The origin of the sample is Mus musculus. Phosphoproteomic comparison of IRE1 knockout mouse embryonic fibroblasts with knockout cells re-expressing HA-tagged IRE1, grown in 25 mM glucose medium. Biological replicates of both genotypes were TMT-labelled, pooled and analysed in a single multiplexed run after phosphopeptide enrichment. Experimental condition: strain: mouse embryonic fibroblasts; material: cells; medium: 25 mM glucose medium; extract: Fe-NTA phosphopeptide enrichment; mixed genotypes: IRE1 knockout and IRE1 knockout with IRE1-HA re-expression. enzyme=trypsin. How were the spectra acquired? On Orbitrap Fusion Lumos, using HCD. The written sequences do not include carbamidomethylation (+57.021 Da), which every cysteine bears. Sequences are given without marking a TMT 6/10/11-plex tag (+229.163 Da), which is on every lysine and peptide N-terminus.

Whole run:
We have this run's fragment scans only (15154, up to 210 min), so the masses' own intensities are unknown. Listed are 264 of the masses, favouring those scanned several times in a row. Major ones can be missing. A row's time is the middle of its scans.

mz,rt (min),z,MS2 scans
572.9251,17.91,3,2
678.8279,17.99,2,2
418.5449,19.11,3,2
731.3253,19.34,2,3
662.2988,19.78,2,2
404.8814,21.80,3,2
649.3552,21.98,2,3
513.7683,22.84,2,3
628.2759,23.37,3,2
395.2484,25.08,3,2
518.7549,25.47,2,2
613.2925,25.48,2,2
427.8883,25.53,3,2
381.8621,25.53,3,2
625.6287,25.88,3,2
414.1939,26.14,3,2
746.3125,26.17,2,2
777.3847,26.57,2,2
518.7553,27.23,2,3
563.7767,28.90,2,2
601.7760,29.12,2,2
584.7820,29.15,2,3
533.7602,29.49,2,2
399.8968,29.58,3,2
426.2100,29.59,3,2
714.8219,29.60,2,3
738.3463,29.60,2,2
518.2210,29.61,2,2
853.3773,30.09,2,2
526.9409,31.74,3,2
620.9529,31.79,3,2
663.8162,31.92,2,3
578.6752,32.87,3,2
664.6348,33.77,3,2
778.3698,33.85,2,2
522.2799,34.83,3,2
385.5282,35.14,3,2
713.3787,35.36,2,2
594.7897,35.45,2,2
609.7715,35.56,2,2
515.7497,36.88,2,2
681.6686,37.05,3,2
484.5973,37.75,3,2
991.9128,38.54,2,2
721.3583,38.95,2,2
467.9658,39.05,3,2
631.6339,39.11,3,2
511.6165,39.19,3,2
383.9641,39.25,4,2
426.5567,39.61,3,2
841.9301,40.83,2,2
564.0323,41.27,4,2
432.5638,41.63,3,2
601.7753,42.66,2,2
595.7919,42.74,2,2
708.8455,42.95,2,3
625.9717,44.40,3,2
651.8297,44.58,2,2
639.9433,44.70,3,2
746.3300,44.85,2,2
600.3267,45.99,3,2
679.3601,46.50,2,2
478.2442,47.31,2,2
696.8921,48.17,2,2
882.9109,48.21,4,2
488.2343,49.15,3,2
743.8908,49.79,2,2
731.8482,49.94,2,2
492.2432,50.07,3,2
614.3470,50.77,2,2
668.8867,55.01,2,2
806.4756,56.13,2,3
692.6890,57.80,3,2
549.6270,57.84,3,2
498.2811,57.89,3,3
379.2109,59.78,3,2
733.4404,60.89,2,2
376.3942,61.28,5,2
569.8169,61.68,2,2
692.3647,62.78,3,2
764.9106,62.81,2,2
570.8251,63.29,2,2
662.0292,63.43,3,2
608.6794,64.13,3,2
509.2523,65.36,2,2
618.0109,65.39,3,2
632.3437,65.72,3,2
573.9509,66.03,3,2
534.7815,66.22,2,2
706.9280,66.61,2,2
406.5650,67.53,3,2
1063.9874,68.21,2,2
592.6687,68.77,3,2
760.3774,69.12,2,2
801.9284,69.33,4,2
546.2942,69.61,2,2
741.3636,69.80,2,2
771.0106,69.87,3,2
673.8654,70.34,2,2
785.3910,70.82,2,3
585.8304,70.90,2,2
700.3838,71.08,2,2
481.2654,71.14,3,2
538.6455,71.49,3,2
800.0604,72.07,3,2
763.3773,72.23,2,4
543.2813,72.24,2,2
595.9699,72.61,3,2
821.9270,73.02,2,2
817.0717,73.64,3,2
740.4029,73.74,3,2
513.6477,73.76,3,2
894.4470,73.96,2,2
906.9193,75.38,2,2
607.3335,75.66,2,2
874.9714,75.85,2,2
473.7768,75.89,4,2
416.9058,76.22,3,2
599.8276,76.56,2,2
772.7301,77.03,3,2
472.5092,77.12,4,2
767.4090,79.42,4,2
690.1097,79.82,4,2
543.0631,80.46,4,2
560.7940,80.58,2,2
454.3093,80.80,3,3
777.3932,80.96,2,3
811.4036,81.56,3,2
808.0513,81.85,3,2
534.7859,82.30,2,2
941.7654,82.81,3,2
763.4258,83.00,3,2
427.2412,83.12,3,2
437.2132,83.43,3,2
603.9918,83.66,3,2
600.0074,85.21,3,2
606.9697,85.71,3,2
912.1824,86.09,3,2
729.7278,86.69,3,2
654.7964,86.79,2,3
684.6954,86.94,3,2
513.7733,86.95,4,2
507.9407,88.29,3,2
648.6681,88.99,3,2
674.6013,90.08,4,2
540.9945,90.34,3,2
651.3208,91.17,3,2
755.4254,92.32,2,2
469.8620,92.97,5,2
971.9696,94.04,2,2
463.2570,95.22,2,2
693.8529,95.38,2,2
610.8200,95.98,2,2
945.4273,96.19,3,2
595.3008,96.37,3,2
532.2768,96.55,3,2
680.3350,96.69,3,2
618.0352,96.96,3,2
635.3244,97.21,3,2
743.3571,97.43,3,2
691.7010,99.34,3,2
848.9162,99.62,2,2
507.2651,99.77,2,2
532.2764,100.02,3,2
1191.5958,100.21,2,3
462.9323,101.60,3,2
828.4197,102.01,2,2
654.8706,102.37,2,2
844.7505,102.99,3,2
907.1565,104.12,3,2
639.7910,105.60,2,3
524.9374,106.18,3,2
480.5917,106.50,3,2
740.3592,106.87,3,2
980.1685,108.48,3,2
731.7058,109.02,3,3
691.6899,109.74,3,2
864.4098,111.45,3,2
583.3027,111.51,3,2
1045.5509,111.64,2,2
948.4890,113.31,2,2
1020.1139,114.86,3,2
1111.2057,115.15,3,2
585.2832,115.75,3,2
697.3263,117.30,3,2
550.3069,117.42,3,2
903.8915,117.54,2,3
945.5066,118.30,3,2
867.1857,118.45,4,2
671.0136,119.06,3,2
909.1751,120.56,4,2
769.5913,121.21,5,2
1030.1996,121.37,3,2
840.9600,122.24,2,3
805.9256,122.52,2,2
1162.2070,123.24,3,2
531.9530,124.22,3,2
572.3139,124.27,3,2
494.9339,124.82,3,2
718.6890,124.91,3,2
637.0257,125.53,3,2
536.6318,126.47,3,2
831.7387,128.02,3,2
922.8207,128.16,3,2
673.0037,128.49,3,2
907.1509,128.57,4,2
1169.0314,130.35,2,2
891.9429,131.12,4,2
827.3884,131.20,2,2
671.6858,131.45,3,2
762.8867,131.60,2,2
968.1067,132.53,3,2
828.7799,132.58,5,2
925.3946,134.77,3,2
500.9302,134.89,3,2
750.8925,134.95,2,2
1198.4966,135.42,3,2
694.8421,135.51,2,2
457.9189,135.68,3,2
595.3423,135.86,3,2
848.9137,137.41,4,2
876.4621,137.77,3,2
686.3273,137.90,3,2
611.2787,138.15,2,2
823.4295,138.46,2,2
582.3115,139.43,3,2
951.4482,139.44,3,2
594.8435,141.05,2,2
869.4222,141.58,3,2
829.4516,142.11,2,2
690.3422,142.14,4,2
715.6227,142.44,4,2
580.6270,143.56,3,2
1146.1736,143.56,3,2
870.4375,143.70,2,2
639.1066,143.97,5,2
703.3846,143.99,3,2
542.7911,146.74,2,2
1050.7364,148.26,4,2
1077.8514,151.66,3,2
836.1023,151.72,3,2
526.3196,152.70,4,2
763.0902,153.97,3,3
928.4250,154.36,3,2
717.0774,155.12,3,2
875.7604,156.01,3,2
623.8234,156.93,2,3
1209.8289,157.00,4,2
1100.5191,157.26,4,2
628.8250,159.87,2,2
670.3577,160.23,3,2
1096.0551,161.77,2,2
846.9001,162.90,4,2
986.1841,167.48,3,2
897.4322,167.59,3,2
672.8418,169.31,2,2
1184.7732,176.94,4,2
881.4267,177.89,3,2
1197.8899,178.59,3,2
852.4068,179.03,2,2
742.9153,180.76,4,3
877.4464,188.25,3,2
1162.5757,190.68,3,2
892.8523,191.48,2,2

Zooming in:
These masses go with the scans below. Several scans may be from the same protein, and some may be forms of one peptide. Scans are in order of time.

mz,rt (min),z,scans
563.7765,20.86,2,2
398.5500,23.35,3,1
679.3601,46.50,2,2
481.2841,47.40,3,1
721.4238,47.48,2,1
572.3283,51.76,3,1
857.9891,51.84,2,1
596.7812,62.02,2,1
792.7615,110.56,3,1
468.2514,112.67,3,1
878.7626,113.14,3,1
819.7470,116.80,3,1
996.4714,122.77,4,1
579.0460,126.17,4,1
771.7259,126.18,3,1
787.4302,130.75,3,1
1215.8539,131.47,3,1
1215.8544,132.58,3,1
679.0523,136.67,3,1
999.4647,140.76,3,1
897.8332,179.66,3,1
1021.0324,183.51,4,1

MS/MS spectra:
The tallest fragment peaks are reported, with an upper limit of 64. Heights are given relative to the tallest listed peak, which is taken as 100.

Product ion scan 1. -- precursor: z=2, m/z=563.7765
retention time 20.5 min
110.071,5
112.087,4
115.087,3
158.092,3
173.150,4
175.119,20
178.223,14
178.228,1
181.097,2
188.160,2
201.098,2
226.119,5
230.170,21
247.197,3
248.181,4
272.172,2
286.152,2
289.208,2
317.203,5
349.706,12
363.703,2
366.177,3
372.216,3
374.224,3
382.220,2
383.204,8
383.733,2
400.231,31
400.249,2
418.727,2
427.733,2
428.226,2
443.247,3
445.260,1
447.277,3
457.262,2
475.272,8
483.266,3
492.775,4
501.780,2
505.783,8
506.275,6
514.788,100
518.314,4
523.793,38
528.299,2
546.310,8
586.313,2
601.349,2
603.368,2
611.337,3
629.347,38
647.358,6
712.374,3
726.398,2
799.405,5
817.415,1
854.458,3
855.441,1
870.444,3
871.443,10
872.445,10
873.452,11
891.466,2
What each peak is: 175.12 -> y1; 400.23 -> y3; 317.20 -> b1; 374.22 -> b2; 475.27 -> b3; 546.31 -> b4; 158.09 -> y1-17; 286.15 -> y2-17; 382.22 -> y3-18; 383.20 -> y3-17; 483.27 -> y4-98; 712.37 -> y7-98; 457.26 -> b3-18; 528.30 -> b4-18; 629.35 -> b5-98; 726.40 -> b6-98; 854.46 -> b7-98; 289.21 -> a1; 447.28 -> a3; 518.31 -> a4; 514.79 -> precursor-98^2; 226.12 -> internal-PQ; 112.09 -> Imm-R-17; 230.17 -> tag ion
Best match: SGTAT[Phospho]PQR
How sure: 0.99
Source protein: 5'-AMP-activated protein kinase catalytic subunit alpha-1 (Prkaa1, Q5EG47)

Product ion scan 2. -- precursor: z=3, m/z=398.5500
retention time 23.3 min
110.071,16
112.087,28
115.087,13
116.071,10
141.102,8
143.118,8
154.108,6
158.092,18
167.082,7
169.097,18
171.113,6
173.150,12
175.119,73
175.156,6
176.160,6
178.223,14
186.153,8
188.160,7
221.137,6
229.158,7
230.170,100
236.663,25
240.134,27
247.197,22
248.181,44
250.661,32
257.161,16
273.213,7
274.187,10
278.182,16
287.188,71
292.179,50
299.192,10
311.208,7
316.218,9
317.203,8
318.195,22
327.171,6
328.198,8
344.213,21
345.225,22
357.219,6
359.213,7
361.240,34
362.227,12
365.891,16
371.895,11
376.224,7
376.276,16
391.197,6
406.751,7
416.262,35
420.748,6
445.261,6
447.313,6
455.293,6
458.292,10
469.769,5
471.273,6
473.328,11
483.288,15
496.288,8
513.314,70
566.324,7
What each peak is: 175.12 -> y1; 274.19 -> y2; 345.23 -> y3; 416.26 -> y4; 513.31 -> y5; 257.16 -> y5^2; 344.21 -> b1; 250.66 -> b2^2; 158.09 -> y1-17; 328.20 -> y3-17; 496.29 -> y5-17; 483.29 -> b2-17; 292.18 -> b3-98^2; 376.22 -> b5-98^2; 316.22 -> a1; 365.89 -> precursor-98^3; 240.13 -> internal-PAA; 112.09 -> Imm-R-17; 230.17 -> tag ion
Best match: NRT[Phospho]PAAVR
How sure: 0.99
Source protein: Acidic leucine-rich nuclear phosphoprotein 32 family member B (Anp32b, Q9EST5)

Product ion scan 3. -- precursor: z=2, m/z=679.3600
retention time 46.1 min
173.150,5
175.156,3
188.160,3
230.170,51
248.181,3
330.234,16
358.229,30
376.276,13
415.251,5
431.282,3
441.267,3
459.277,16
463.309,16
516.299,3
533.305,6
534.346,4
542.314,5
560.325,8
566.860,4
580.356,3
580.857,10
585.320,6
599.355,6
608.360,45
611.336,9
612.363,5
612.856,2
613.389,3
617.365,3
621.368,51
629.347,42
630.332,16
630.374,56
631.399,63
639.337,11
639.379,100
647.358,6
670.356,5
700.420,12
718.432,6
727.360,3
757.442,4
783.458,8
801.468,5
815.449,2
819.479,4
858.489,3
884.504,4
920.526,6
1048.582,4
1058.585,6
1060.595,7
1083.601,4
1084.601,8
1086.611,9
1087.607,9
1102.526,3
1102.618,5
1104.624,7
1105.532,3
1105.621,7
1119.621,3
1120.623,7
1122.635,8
What each peak is: 376.28 -> y1; 463.31 -> y2; 534.35 -> y3; 631.40 -> y4; 358.23 -> b1; 459.28 -> b2; 560.33 -> b3; 613.39 -> y4-18; 700.42 -> y5-98; 801.47 -> y6-98; 441.27 -> b2-18; 542.31 -> b3-18; 629.35 -> b4-98; 330.23 -> a1; 431.28 -> a2; 630.37 -> precursor-98^2; 670.36 -> precursor-18^2; 230.17 -> tag ion
Best match: QTTS[Phospho]PASK
How sure: 0.95
Source protein: Nucleolar transcription factor 1 (Ubtf, P25976)

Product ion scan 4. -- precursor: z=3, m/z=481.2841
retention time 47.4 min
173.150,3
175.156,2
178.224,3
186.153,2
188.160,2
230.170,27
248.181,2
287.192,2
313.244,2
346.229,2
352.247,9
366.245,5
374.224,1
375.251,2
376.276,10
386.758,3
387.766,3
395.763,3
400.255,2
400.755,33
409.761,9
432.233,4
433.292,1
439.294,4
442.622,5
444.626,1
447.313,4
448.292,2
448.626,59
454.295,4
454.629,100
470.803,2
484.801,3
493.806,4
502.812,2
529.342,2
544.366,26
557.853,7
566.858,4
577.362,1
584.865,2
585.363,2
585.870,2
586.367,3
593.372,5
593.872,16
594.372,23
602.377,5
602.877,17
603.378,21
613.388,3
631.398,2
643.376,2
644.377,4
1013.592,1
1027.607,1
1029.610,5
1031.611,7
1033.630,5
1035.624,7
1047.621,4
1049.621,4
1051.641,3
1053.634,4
What each peak is: 376.28 -> y1; 447.31 -> y2; 544.37 -> y3; 287.19 -> b1; 374.22 -> b2; 366.25 -> b3^2; 613.39 -> y4-98; 529.34 -> y6-98^2; 400.76 -> b4-98^2; 484.80 -> b6-98^2; 346.23 -> a2; 448.63 -> precursor-98^3; 230.17 -> tag ion
Best match: GSKS[Phospho]PAK
How sure: 0.98
Source protein: E3 ubiquitin-protein ligase HUWE1 (Huwe1, Q7TMY8)

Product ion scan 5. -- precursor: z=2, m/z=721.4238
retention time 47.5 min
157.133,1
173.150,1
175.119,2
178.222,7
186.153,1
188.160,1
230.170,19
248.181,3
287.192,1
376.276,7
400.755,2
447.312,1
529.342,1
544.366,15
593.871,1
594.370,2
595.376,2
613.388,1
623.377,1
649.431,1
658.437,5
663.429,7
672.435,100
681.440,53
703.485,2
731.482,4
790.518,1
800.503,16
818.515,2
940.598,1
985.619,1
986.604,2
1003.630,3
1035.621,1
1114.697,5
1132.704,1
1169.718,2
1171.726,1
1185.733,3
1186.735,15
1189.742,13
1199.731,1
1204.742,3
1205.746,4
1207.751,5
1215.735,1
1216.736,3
Same neutral mass as scan 4, in a different charge state and at about the same time. The peaks in common include that scan's b1, y1, y2 and y3.
What each peak is: 376.28 -> y1; 447.31 -> y2; 544.37 -> y3; 287.19 -> b1; 731.48 -> b3; 613.39 -> y4-98; 529.34 -> y6-98^2; 800.50 -> b4-98; 400.76 -> b4-98^2; 703.49 -> a3; 672.44 -> precursor-98^2; 230.17 -> tag ion
Best match: GSKS[Phospho]PAK
How sure: 0.99
Source protein: E3 ubiquitin-protein ligase HUWE1 (Huwe1, Q7TMY8)

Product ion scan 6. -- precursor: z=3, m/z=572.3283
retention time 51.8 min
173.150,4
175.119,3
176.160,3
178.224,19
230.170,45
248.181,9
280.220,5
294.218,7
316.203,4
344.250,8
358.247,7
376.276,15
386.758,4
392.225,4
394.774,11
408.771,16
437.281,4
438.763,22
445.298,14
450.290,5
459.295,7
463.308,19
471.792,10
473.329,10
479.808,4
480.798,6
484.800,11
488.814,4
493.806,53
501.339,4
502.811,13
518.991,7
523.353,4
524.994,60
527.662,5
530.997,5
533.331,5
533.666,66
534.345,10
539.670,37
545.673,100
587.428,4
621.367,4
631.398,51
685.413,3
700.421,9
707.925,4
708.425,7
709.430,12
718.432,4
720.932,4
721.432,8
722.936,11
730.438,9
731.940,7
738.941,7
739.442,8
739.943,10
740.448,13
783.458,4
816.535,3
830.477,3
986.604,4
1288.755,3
Relative to scan 3, this peptide measures about 357.26 Da heavier. Recurring here: scan 3's y1, y2, y3 and y4. Shifted by that mass: that scan's b2 to 816.54 (b3 here).
What each peak is: 376.28 -> y1; 463.31 -> y2; 534.35 -> y3; 631.40 -> y4; 316.20 -> y4^2; 718.43 -> y5; 587.43 -> b1; 294.22 -> b1^2; 358.25 -> b2^2; 816.54 -> b3; 408.77 -> b3^2; 445.30 -> y2-18; 700.42 -> y5-18; 450.29 -> b4-98^2; 986.60 -> b5-98; 493.81 -> b5-98^2; 621.37 -> b8-98^2; 539.67 -> precursor-98^3; 230.17 -> tag ion
Best match: KQTT[Phospho]SPASK
How sure: 0.75
Alternative assignments: KQTTS[Phospho]PASK (0.20)
Too few site-determining ions to place the modification firmly.
Source protein: Nucleolar transcription factor 1 (Ubtf, P25976)

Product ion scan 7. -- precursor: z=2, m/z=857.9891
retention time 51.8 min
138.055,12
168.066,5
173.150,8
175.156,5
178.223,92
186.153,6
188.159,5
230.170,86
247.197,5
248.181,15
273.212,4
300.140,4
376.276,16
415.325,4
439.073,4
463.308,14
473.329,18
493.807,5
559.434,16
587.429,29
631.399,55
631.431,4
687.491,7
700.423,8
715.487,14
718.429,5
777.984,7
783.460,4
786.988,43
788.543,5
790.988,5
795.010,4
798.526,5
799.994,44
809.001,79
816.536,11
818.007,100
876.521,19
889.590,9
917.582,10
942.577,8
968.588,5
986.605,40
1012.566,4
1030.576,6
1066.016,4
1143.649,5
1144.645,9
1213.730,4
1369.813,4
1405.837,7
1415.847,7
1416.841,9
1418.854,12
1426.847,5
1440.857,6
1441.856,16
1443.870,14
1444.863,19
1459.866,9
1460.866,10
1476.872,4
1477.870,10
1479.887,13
Against scan 3, this peptide measures about 357.26 Da heavier. The peaks in common include scan 3's y1, y2 and y4. Shifted by that mass: that scan's b1 to 715.49 (b2 here), b2 to 816.54 (b3 here), b3 to 917.58 (b4 here).
What each peak is: 376.28 -> y1; 463.31 -> y2; 631.40 -> y4; 587.43 -> b1; 715.49 -> b2; 816.54 -> b3; 917.58 -> b4; 700.42 -> y5-98; 1030.58 -> y8-98; 798.53 -> b3-18; 986.61 -> b5-98; 493.81 -> b5-98^2; 559.43 -> a1; 687.49 -> a2; 788.54 -> a3; 889.59 -> a4; 809.00 -> precursor-98^2; 230.17 -> tag ion
Best match: KQTTS[Phospho]PASK
How sure: 0.95
Source protein: Nucleolar transcription factor 1 (Ubtf, P25976)

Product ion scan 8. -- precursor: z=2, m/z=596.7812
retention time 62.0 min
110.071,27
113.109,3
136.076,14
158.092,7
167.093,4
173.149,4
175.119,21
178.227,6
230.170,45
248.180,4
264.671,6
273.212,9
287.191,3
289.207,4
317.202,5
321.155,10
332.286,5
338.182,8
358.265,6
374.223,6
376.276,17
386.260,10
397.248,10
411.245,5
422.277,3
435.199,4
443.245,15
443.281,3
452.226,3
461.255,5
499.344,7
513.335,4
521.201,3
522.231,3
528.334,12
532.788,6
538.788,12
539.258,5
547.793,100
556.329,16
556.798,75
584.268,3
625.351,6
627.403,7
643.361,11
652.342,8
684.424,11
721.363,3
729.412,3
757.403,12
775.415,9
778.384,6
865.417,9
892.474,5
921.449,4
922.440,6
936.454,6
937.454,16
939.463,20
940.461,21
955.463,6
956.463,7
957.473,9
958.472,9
What each peak is: 175.12 -> y1; 338.18 -> y2; 452.23 -> y3; 539.26 -> y4; 652.34 -> y5; 317.20 -> b1; 374.22 -> b2; 158.09 -> y1-17; 321.16 -> y2-17; 435.20 -> y3-17; 522.23 -> y4-17; 721.36 -> y6-98; 778.38 -> y7-98; 443.25 -> b3-98; 556.33 -> b4-98; 643.36 -> b5-98; 757.40 -> b6-98; 289.21 -> a1; 547.79 -> precursor-98^2; 136.08 -> Imm-Y; 230.17 -> tag ion
Best match: SGS[Phospho]ISNYR
How sure: 0.99
Source protein: 5'-AMP-activated protein kinase catalytic subunit alpha-1 (Prkaa1, Q5EG47)

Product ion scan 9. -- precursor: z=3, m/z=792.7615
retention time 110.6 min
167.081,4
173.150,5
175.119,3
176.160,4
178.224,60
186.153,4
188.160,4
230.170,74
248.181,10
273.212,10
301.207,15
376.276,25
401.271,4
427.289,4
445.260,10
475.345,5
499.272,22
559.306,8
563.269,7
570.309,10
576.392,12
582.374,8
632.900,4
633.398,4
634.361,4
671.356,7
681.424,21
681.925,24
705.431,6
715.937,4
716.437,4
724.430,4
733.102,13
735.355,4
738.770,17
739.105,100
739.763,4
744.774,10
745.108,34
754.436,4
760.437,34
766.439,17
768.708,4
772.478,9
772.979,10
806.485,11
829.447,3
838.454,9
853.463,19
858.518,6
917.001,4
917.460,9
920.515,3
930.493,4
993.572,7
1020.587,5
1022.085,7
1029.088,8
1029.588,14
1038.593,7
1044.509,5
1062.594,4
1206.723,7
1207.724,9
What each peak is: 376.28 -> y1; 475.35 -> y2; 576.39 -> y3; 705.43 -> y4; 806.49 -> y5; 582.37 -> y6^2; 632.90 -> y7^2; 681.42 -> y8^2; 301.21 -> b1; 563.27 -> b3; 735.36 -> b5; 715.94 -> y9-98^2; 772.48 -> y10-98^2; 858.52 -> y12-98^2; 499.27 -> b3-64; 570.31 -> b4-64; 671.36 -> b5-64; 917.46 -> b7-98; 273.21 -> a1; 230.17 -> tag ion; 633.40 -> y7^2+i; 681.93 -> y8^2+i; 716.44 -> y9-98^2+i; 772.98 -> y10-98^2+i
Best match: AM[Oxidation]DATLS[Phospho]PTKTETVK
How sure: 0.99
Source protein: Microtubule-actin cross-linking factor 1, isoforms 1/2/3/4 (Macf1, Q9QXZ0)

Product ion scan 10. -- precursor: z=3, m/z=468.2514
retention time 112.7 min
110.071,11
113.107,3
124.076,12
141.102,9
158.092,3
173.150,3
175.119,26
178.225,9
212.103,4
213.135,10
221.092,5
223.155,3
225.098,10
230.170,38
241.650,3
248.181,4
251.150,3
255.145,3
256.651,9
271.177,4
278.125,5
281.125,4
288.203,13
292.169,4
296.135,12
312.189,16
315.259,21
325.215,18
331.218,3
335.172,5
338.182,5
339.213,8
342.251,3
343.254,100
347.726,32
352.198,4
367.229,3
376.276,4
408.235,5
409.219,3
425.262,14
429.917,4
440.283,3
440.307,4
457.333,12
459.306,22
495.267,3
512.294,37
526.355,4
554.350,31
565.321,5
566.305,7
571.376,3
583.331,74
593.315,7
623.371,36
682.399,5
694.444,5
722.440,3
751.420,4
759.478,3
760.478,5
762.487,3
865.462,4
What each peak is: 175.12 -> y1; 288.20 -> y2; 425.26 -> y3; 213.14 -> y3^2; 512.29 -> y4; 256.65 -> y4^2; 583.33 -> y5; 292.17 -> y5^2; 682.40 -> y6; 343.25 -> b1; 440.31 -> b2; 554.35 -> b3; 158.09 -> y1-17; 271.18 -> y2-17; 408.24 -> y3-17; 495.27 -> y4-17; 565.32 -> y5-18; 566.31 -> y5-17; 751.42 -> y7-98; 865.46 -> y8-98; 623.37 -> b4-98; 722.44 -> b5-98; 315.26 -> a1; 526.36 -> a3; 212.10 -> internal-PN; 223.16 -> internal-HI-28; 225.10 -> internal-SH; 251.15 -> internal-HI; 278.13 -> internal-ASH-18; 296.14 -> internal-ASH; 338.18 -> internal-SHI; 409.22 -> internal-ASHI; 110.07 -> Imm-H; 230.17 -> tag ion
Best match: LPNS[Phospho]VASHIR
How sure: 0.99
Source protein: Tetratricopeptide repeat protein 7A (Ttc7a, Q8BGB2)

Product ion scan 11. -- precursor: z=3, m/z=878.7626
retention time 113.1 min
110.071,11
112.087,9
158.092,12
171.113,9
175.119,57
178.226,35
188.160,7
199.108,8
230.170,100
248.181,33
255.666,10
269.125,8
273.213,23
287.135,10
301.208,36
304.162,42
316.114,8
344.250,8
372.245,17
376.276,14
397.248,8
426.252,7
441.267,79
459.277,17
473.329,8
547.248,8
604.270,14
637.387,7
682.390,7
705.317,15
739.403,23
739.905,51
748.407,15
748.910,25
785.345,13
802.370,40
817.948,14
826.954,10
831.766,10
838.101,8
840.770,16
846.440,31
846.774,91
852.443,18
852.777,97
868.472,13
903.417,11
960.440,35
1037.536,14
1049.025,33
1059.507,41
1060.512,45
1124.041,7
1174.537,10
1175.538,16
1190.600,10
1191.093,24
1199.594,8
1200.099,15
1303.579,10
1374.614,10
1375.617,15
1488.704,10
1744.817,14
What each peak is: 175.12 -> y1; 304.16 -> y2; 547.25 -> y5; 604.27 -> y6; 705.32 -> y7; 802.37 -> y8; 903.42 -> y9; 960.44 -> y10; 1059.51 -> y11; 1174.54 -> y12; 1303.58 -> y13; 1374.61 -> y14; 301.21 -> b1; 372.25 -> b2; 158.09 -> y1-17; 287.14 -> y2-17; 785.35 -> y8-17; 441.27 -> b3-98; 637.39 -> b5-98; 397.25 -> b6-98^2; 739.40 -> b13-98^2; 273.21 -> a1; 344.25 -> a2; 316.11 -> internal-AED; 112.09 -> Imm-R-17; 230.17 -> tag ion; 1060.51 -> y11+i; 1375.62 -> y14+i
Best match: AAS[Phospho]PVRGAQLAEDVGTPTGGGEER
How sure: 0.99
Source protein: Pantothenate kinase 1 (Pank1, Q8K4K6)

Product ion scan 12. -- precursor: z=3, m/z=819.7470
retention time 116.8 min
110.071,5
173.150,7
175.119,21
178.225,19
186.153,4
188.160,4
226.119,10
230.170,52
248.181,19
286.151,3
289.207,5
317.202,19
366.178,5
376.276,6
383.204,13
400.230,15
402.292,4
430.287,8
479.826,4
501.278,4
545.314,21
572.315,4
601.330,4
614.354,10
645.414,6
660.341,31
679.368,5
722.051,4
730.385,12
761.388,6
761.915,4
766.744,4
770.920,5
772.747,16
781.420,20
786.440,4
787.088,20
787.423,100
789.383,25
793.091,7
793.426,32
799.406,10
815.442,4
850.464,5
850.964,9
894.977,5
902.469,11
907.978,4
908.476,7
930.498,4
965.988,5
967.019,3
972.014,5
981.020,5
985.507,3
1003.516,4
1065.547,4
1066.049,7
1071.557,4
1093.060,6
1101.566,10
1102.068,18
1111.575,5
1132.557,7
Against scan 1, this peptide measures about 1330.68 Da heavier. The peaks in common include that scan's b1, y1 and y3.
What each peak is: 175.12 -> y1; 400.23 -> y3; 501.28 -> y4; 572.32 -> y5; 730.39 -> y7; 317.20 -> b1; 430.29 -> b2; 545.31 -> b3; 660.34 -> b4; 789.38 -> b5; 902.47 -> b6; 1003.52 -> b7; 1132.56 -> b8; 286.15 -> y2-17; 383.20 -> y3-17; 799.41 -> y8-98; 614.35 -> y10-98^2; 850.46 -> y14-98^2; 907.98 -> y15-98^2; 985.51 -> b7-18; 815.44 -> b11-98^2; 289.21 -> a1; 402.29 -> a2; 761.39 -> a5; 787.09 -> precursor-98^3; 230.17 -> tag ion; 850.96 -> y14-98^2+i; 908.48 -> y15-98^2+i
Best match: SIDDEITEAKS[Phospho]GTATPQR
How sure: 0.98
Source protein: 5'-AMP-activated protein kinase catalytic subunit alpha-1 (Prkaa1, Q5EG47)

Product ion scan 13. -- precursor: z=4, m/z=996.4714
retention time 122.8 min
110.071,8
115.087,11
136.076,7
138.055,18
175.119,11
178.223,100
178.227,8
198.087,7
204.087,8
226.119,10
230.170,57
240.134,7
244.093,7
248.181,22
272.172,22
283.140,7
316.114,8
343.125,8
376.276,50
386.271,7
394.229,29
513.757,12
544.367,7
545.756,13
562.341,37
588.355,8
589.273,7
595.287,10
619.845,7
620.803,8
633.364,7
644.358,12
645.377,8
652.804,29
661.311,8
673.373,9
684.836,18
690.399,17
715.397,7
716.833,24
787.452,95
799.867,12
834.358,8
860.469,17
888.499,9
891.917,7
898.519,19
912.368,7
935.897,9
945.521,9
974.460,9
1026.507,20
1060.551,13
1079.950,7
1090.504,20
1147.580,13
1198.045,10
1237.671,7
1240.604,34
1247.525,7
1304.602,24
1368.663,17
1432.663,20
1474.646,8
What each peak is: 376.28 -> y1; 562.34 -> y3; 690.40 -> y4; 787.45 -> y5; 394.23 -> y5^2; 888.50 -> y6; 945.52 -> y7; 1060.55 -> y8; 1147.58 -> y9; 386.27 -> b1; 644.36 -> b3; 1090.50 -> b7; 545.76 -> b7^2; 595.29 -> b8^2; 1304.60 -> b9; 652.80 -> b9^2; 1432.66 -> b10; 716.83 -> b10^2; 673.37 -> y4-17; 1026.51 -> b7-64; 1240.60 -> b9-64; 1368.66 -> b10-64; 799.87 -> b12-98^2; 891.92 -> b14-98^2; 1247.53 -> b20-17^2; 226.12 -> internal-QP; 244.09 -> internal-DQ; 283.14 -> internal-PQG; 230.17 -> tag ion
Best match: REESPM[Oxidation]DVDQPS[Phospho]PSAQDTQSIVISDGTPQGEK
How sure: 0.95
Source protein: E3 ubiquitin-protein ligase HUWE1 (Huwe1, Q7TMY8)

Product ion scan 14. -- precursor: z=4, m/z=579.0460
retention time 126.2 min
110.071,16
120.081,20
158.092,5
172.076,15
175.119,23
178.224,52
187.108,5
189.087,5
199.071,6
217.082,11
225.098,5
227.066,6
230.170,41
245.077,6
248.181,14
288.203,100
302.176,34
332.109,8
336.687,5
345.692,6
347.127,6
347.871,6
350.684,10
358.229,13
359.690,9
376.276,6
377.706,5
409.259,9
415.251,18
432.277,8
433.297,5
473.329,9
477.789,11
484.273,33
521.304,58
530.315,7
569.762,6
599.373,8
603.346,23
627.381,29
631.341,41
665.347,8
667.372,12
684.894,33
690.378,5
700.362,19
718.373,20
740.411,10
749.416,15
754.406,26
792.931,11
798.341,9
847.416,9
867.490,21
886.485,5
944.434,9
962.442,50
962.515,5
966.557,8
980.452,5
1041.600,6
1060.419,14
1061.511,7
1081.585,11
What each peak is: 175.12 -> y1; 288.20 -> y2; 409.26 -> y5^2; 477.79 -> y6^2; 1041.60 -> y7; 521.30 -> y7^2; 347.87 -> y7^3; 627.38 -> y9^2; 684.89 -> y10^2; 749.42 -> y11^2; 792.93 -> y12^2; 358.23 -> b1; 415.25 -> b2; 1060.42 -> b7; 158.09 -> y1-17; 740.41 -> y11-18^2; 484.27 -> b3-98; 631.34 -> b4-98; 718.37 -> b5-98; 798.34 -> b5-18; 847.42 -> b6-98; 962.44 -> b7-98; 1061.51 -> b8-98; 189.09 -> internal-SE-28; 199.07 -> internal-SE-18; 217.08 -> internal-SE; 225.10 -> internal-SH; 227.07 -> internal-ED-18; 245.08 -> internal-ED; 332.11 -> internal-SED; 530.32 -> internal-KGD; 667.37 -> internal-HKGD; 110.07 -> Imm-H; 120.08 -> Imm-F; 230.17 -> tag ion
Best match: QGS[Phospho]FSEDVISHKGDLR
How sure: 0.98
Source protein: Microtubule-actin cross-linking factor 1, isoforms 1/2/3/4 (Macf1, Q9QXZ0)

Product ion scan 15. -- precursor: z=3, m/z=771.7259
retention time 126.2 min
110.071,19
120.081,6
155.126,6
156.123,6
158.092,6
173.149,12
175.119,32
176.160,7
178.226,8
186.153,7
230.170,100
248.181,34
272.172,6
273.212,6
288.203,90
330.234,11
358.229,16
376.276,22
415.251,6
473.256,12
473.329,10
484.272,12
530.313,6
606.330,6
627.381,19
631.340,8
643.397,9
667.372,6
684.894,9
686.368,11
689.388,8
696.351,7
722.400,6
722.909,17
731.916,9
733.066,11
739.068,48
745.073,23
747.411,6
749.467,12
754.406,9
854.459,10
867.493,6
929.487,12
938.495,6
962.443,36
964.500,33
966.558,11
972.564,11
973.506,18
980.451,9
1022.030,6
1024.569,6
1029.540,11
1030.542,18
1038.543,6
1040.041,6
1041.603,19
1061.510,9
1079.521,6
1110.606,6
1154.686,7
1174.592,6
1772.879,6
The same neutral mass as scan 14, at another charge and at about the same time. Shared peaks include that scan's b1, b2, y1, y2, y7, y9^2 and y10^2.
What each peak is: 175.12 -> y1; 288.20 -> y2; 1041.60 -> y7; 1154.69 -> y8; 627.38 -> y9^2; 684.89 -> y10^2; 358.23 -> b1; 415.25 -> b2; 158.09 -> y1-17; 1024.57 -> y7-17; 929.49 -> y15-98^2; 484.27 -> b3-98; 631.34 -> b4-98; 962.44 -> b7-98; 1061.51 -> b8-98; 1174.59 -> b9-98; 964.50 -> b14-98^2; 330.23 -> a1; 739.07 -> precursor-98^3; 530.31 -> internal-KGD; 643.40 -> internal-KGDL; 667.37 -> internal-HKGD; 110.07 -> Imm-H; 120.08 -> Imm-F; 230.17 -> tag ion
Best match: QGS[Phospho]FSEDVISHKGDLR
How sure: 0.80
Alternative assignments: QGSFS[Phospho]EDVISHKGDLR (0.15)
Too few site-determining ions to place the modification firmly.
Source protein: Microtubule-actin cross-linking factor 1, isoforms 1/2/3/4 (Macf1, Q9QXZ0)

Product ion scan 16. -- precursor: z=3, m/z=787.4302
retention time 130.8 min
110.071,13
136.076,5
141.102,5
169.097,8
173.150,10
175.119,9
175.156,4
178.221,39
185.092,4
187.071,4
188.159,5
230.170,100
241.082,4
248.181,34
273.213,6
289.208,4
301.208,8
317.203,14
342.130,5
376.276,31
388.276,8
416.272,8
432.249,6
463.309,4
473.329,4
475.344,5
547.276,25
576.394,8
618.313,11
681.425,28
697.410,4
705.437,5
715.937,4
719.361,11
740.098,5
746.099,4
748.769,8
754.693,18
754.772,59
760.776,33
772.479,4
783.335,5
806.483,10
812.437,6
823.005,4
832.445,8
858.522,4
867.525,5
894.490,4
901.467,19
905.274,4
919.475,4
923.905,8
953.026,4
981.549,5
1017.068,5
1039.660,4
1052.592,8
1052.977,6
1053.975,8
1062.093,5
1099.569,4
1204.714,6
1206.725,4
Against scan 9, the neutral mass is about 15.99 Da lighter. Shared peaks include that scan's b1, y1, y2, y3, y4, y5 and y8^2. Shifted by that mass: that scan's b3 to 547.28, b5 to 719.36.
What each peak is: 376.28 -> y1; 475.34 -> y2; 576.39 -> y3; 705.44 -> y4; 806.48 -> y5; 681.43 -> y8^2; 301.21 -> b1; 432.25 -> b2; 547.28 -> b3; 618.31 -> b4; 719.36 -> b5; 832.45 -> b6; 715.94 -> y9-98^2; 772.48 -> y10-98^2; 823.01 -> y11-98^2; 858.52 -> y12-98^2; 981.55 -> y14-98^2; 901.47 -> b7-98; 1099.57 -> b9-98; 894.49 -> b13-98^2; 273.21 -> a1; 754.77 -> precursor-98^3; 230.17 -> tag ion
Best match: AMDATLS[Phospho]PTKTETVK
How sure: 0.98
Source protein: Microtubule-actin cross-linking factor 1, isoforms 1/2/3/4 (Macf1, Q9QXZ0)

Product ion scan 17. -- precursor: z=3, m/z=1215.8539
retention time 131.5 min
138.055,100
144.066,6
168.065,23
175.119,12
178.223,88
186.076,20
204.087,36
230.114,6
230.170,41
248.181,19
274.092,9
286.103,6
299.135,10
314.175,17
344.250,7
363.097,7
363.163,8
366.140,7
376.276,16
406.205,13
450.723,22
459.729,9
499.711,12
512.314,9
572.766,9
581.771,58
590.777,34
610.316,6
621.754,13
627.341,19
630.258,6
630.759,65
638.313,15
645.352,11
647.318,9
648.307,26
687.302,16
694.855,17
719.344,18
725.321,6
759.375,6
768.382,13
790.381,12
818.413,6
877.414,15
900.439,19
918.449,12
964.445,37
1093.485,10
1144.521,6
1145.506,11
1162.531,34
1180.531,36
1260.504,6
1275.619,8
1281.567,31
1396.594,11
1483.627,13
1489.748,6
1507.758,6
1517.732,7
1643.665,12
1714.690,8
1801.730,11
What each peak is: 175.12 -> y1; 406.21 -> y4; 648.31 -> y7; 719.34 -> y8; 790.38 -> y9; 877.41 -> y10; 964.45 -> y11; 1093.49 -> y12; 1180.53 -> y13; 1281.57 -> y14; 1396.59 -> y15; 1483.63 -> y16; 1643.67 -> y17; 1714.69 -> y18; 1801.73 -> y19; 725.32 -> b4; 363.16 -> b4^2; 499.71 -> b7^2; 1260.50 -> b9; 630.76 -> b9^2; 687.30 -> b10^2; 512.31 -> b3-98; 627.34 -> b4-98; 314.18 -> b4-98^2; 900.44 -> b7-98; 450.72 -> b7-98^2; 1162.53 -> b9-98; 581.77 -> b9-98^2; 621.75 -> b9-18^2; 1275.62 -> b10-98; 638.31 -> b10-98^2; 694.86 -> b11-98^2; 1517.73 -> b12-98; 759.38 -> b12-98^2; 230.11 -> internal-TQ; 363.10 -> internal-CSD; 230.17 -> tag ion
Best match: RGS[Phospho]DASDFDLLETQSACSDTSESSAAGGQGSSR
How sure: 0.98
Source protein: Microtubule-actin cross-linking factor 1, isoforms 1/2/3/4 (Macf1, Q9QXZ0)

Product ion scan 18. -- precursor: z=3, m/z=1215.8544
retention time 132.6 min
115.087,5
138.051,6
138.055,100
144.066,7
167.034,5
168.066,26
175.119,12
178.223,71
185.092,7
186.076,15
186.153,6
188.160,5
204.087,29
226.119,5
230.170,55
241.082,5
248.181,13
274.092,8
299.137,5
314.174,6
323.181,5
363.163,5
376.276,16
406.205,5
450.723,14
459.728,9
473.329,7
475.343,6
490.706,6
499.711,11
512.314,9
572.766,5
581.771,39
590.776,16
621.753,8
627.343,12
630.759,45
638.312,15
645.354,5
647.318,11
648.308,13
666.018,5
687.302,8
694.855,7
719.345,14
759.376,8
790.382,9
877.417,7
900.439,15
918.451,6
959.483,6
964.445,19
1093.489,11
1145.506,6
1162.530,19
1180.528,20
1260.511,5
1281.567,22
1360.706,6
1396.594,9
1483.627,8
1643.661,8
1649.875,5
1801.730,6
The same precursor as scan 17. Shared peaks include scan 17's y11, y12, y13, y14, y15, y16, y17 and y19.
What each peak is: 175.12 -> y1; 406.21 -> y4; 648.31 -> y7; 719.35 -> y8; 790.38 -> y9; 877.42 -> y10; 964.45 -> y11; 1093.49 -> y12; 1180.53 -> y13; 1281.57 -> y14; 1396.59 -> y15; 1483.63 -> y16; 1643.66 -> y17; 1801.73 -> y19; 363.16 -> b4^2; 499.71 -> b7^2; 1260.51 -> b9; 630.76 -> b9^2; 687.30 -> b10^2; 512.31 -> b3-98; 627.34 -> b4-98; 314.17 -> b4-98^2; 900.44 -> b7-98; 450.72 -> b7-98^2; 490.71 -> b7-18^2; 1162.53 -> b9-98; 581.77 -> b9-98^2; 621.75 -> b9-18^2; 638.31 -> b10-98^2; 694.86 -> b11-98^2; 759.38 -> b12-98^2; 230.17 -> tag ion
Best match: RGS[Phospho]DASDFDLLETQSACSDTSESSAAGGQGSSR
How sure: 0.60
Alternative assignments: RGSDAS[Phospho]DFDLLETQSACSDTSESSAAGGQGSSR (0.35)
Too few site-determining ions to place the modification firmly.
Source protein: Microtubule-actin cross-linking factor 1, isoforms 1/2/3/4 (Macf1, Q9QXZ0)

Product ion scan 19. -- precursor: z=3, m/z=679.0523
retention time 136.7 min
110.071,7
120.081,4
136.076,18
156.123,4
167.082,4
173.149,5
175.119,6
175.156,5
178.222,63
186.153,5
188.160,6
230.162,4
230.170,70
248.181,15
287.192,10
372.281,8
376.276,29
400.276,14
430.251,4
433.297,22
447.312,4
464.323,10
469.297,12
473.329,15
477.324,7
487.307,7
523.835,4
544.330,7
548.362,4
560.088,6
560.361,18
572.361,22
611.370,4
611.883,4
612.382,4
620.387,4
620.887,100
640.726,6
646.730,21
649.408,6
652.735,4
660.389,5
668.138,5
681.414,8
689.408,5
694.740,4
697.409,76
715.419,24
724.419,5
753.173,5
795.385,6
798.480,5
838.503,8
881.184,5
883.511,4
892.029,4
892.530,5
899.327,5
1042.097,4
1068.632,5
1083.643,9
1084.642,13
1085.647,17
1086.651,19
What each peak is: 376.28 -> y1; 560.36 -> y3; 689.41 -> y4; 523.84 -> y5^2; 572.36 -> y6^2; 620.89 -> y7^2; 287.19 -> b1; 400.28 -> b2; 795.39 -> b5; 611.88 -> y7-18^2; 469.30 -> b3-98; 697.41 -> b5-98; 372.28 -> a2; 681.41 -> internal-PPKE; 230.17 -> tag ion; 612.38 -> y7-18^2+i
Best match: GLS[Phospho]LDPPKEPSK
How sure: 0.95
Source protein: Multivesicular body subunit 12A (Mvb12a, Q78HU3)

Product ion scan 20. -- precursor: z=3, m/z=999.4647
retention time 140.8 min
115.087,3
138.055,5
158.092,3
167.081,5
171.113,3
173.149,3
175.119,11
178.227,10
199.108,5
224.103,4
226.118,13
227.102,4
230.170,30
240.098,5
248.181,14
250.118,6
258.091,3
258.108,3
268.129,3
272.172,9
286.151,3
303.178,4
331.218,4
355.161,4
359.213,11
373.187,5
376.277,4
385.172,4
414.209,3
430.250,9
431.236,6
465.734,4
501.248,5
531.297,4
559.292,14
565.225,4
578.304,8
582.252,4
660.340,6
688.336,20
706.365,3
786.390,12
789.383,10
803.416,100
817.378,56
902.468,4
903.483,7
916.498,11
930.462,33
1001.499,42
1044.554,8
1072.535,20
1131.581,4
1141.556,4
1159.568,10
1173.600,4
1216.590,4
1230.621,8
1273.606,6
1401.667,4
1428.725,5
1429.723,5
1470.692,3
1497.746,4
What each peak is: 175.12 -> y1; 303.18 -> y2; 431.24 -> y3; 578.30 -> y4; 706.37 -> y5; 803.42 -> y6; 916.50 -> y7; 1044.55 -> y8; 1173.60 -> y9; 1230.62 -> y10; 1428.73 -> y12; 359.21 -> b1; 430.25 -> b2; 559.29 -> b3; 688.34 -> b4; 817.38 -> b5; 930.46 -> b6; 1001.50 -> b7; 1072.54 -> b8; 1159.57 -> b9; 1216.59 -> b10; 1273.61 -> b11; 1401.67 -> b12; 158.09 -> y1-17; 286.15 -> y2-17; 414.21 -> y3-17; 786.39 -> y6-17; 1497.75 -> y13-98; 1141.56 -> b9-18; 1470.69 -> b13-98; 331.22 -> a1; 531.30 -> a3; 660.34 -> a4; 789.38 -> a5; 902.47 -> a6; 171.11 -> internal-PT-28; 199.11 -> internal-PT; 226.12 -> internal-PQ; 240.10 -> internal-EQ-18; 258.11 -> internal-EQ; 373.19 -> internal-PQF; 385.17 -> internal-PTGE; 501.25 -> internal-PQFQ; 230.17 -> tag ion; 1429.72 -> y12+i
Best match: EAEEELAASGGQS[Phospho]PTGEQIPQFQQR
How sure: 0.98
Source protein: Microtubule-actin cross-linking factor 1, isoforms 1/2/3/4 (Macf1, Q9QXZ0)

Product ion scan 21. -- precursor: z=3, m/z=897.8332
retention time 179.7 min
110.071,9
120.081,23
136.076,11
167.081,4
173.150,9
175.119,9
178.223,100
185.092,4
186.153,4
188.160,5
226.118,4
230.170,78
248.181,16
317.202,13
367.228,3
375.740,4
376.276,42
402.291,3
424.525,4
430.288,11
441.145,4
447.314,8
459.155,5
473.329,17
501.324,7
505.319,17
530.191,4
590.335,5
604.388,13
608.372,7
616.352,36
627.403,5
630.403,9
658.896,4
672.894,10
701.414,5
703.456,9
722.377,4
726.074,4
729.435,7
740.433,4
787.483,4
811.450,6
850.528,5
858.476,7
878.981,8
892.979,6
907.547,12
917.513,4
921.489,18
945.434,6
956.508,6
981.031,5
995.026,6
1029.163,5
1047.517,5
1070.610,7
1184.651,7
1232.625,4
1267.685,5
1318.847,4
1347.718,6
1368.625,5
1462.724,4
What each peak is: 376.28 -> y1; 505.32 -> y2; 604.39 -> y3; 703.46 -> y4; 850.53 -> y5; 907.55 -> y6; 1070.61 -> y7; 1184.65 -> y8; 1347.72 -> y9; 917.51 -> y11^2; 317.20 -> b1; 430.29 -> b2; 501.32 -> b3; 616.35 -> b4; 729.44 -> b5; 858.48 -> b6; 608.37 -> b7^2; 672.89 -> b8^2; 811.45 -> b10^2; 892.98 -> b11^2; 921.49 -> b12^2; 995.03 -> b13^2; 402.29 -> a2; 473.33 -> a3; 120.08 -> Imm-F; 136.08 -> Imm-Y; 230.17 -> tag ion
Best match: SLADIEKEYNYGFVVEK
How sure: 0.99
Source protein: Multivesicular body subunit 12A (Mvb12a, Q78HU3)

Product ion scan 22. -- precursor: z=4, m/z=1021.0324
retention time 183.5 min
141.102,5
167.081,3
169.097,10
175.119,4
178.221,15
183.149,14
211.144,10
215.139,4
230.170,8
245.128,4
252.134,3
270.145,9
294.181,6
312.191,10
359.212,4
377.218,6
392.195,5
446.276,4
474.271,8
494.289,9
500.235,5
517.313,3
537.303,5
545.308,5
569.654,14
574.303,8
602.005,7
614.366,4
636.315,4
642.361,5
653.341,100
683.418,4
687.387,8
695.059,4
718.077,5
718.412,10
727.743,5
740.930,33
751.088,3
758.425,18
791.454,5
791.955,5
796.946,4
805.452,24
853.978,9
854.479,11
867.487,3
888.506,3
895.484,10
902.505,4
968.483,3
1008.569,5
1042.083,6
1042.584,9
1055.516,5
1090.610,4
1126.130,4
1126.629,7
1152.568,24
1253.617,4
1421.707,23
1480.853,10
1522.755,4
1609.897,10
What each peak is: 175.12 -> y1; 653.34 -> y5; 968.48 -> y8; 1055.52 -> y9; 1152.57 -> y10; 1253.62 -> y11; 1421.71 -> y13; 1522.76 -> y14; 359.21 -> b1; 574.30 -> b3; 687.39 -> b4; 758.43 -> b5; 895.48 -> b6; 1008.57 -> b7; 683.42 -> b8^2; 1480.85 -> b9; 740.93 -> b9^2; 494.29 -> b9^3; 1609.90 -> b10; 805.45 -> b10^2; 537.30 -> b10^3; 853.98 -> b11^2; 569.65 -> b11^3; 902.51 -> b12^2; 602.01 -> b12^3; 245.13 -> y2-17; 392.20 -> y3-17; 636.32 -> y5-17; 796.95 -> b10-17^2; 1042.08 -> b15-98^2; 1090.61 -> b16-98^2; 1126.13 -> b17-98^2; 867.49 -> a6; 141.10 -> internal-PA-28; 169.10 -> internal-PA; 183.15 -> internal-PL-28; 211.14 -> internal-PL; 215.14 -> internal-LT; 252.13 -> internal-TPA-18; 270.15 -> internal-TPA; 294.18 -> internal-PLT-18; 312.19 -> internal-PLT; 500.24 -> internal-PSSLD; 230.17 -> tag ion; 854.48 -> b11^2+i; 1042.58 -> b15-98^2+i; 1126.63 -> b17-98^2+i
Best match: ESQLAHIKDEPPPLS[Phospho]PAPLTPATPSSLDPFFSR
How sure: 0.99
Source protein: E3 ubiquitin-protein ligase HUWE1 (Huwe1, Q7TMY8)

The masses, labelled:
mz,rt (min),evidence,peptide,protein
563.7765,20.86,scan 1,SGTAT[Phospho]PQR,Prkaa1
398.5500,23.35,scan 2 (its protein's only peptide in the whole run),NRT[Phospho]PAAVR,Anp32b (rests on one peptide)
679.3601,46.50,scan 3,QTTS[Phospho]PASK,Ubtf
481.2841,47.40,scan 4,GSKS[Phospho]PAK,Huwe1
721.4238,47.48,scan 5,GSKS[Phospho]PAK,Huwe1
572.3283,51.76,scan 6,KQTT[Phospho]SPASK (site uncertain),Ubtf
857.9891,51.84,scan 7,KQTTS[Phospho]PASK,Ubtf
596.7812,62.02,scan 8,SGS[Phospho]ISNYR,Prkaa1
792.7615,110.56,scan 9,AM[Oxidation]DATLS[Phospho]PTKTETVK,Macf1
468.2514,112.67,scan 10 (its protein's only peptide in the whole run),LPNS[Phospho]VASHIR,Ttc7a (rests on one peptide)
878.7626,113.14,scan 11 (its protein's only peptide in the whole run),AAS[Phospho]PVRGAQLAEDVGTPTGGGEER,Pank1 (rests on one peptide)
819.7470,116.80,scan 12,SIDDEITEAKS[Phospho]GTATPQR,Prkaa1
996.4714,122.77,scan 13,REESPM[Oxidation]DVDQPS[Phospho]PSAQDTQSIVISDGTPQGEK,Huwe1
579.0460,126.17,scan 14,QGS[Phospho]FSEDVISHKGDLR,Macf1
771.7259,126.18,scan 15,QGS[Phospho]FSEDVISHKGDLR (site uncertain),Macf1
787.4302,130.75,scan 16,AMDATLS[Phospho]PTKTETVK,Macf1
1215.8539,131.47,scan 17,RGS[Phospho]DASDFDLLETQSACSDTSESSAAGGQGSSR,Macf1
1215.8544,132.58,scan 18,RGS[Phospho]DASDFDLLETQSACSDTSESSAAGGQGSSR (site uncertain),Macf1
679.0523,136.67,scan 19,GLS[Phospho]LDPPKEPSK,Mvb12a
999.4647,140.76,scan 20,EAEEELAASGGQS[Phospho]PTGEQIPQFQQR,Macf1
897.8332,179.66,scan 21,SLADIEKEYNYGFVVEK,Mvb12a
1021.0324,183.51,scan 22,ESQLAHIKDEPPPLS[Phospho]PAPLTPATPSSLDPFFSR,Huwe1

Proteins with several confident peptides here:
- Scans 1, 8 and 12: 3 peptides of 5'-AMP-activated protein kinase catalytic subunit alpha-1 (Prkaa1, Q5EG47). These scans cover residues 476-501 of its 559 residues.
- Scans 3, 6 and 7: 2 peptides of Nucleolar transcription factor 1 (Ubtf, P25976). These scans cover residues 385-393 of its 765 residues.
- Scans 4, 5, 13 and 22: 3 peptides of E3 ubiquitin-protein ligase HUWE1 (Huwe1, Q7TMY8). These scans cover residues 3554-3560, 3807-3838 and 3908-3940 of its 4377 residues.
- Scans 9, 14, 15, 16, 17, 18 and 20: 4 peptides of Microtubule-actin cross-linking factor 1, isoforms 1/2/3/4 (Macf1, Q9QXZ0). These scans cover residues 3887-3902, 4452-4466, 5539-5563 and 7294-7326 of its 7354 residues.
- Scans 19 and 21: 2 peptides of Multivesicular body subunit 12A (Mvb12a, Q78HU3). These scans cover residues 166-177 and 244-260 of its 271 residues.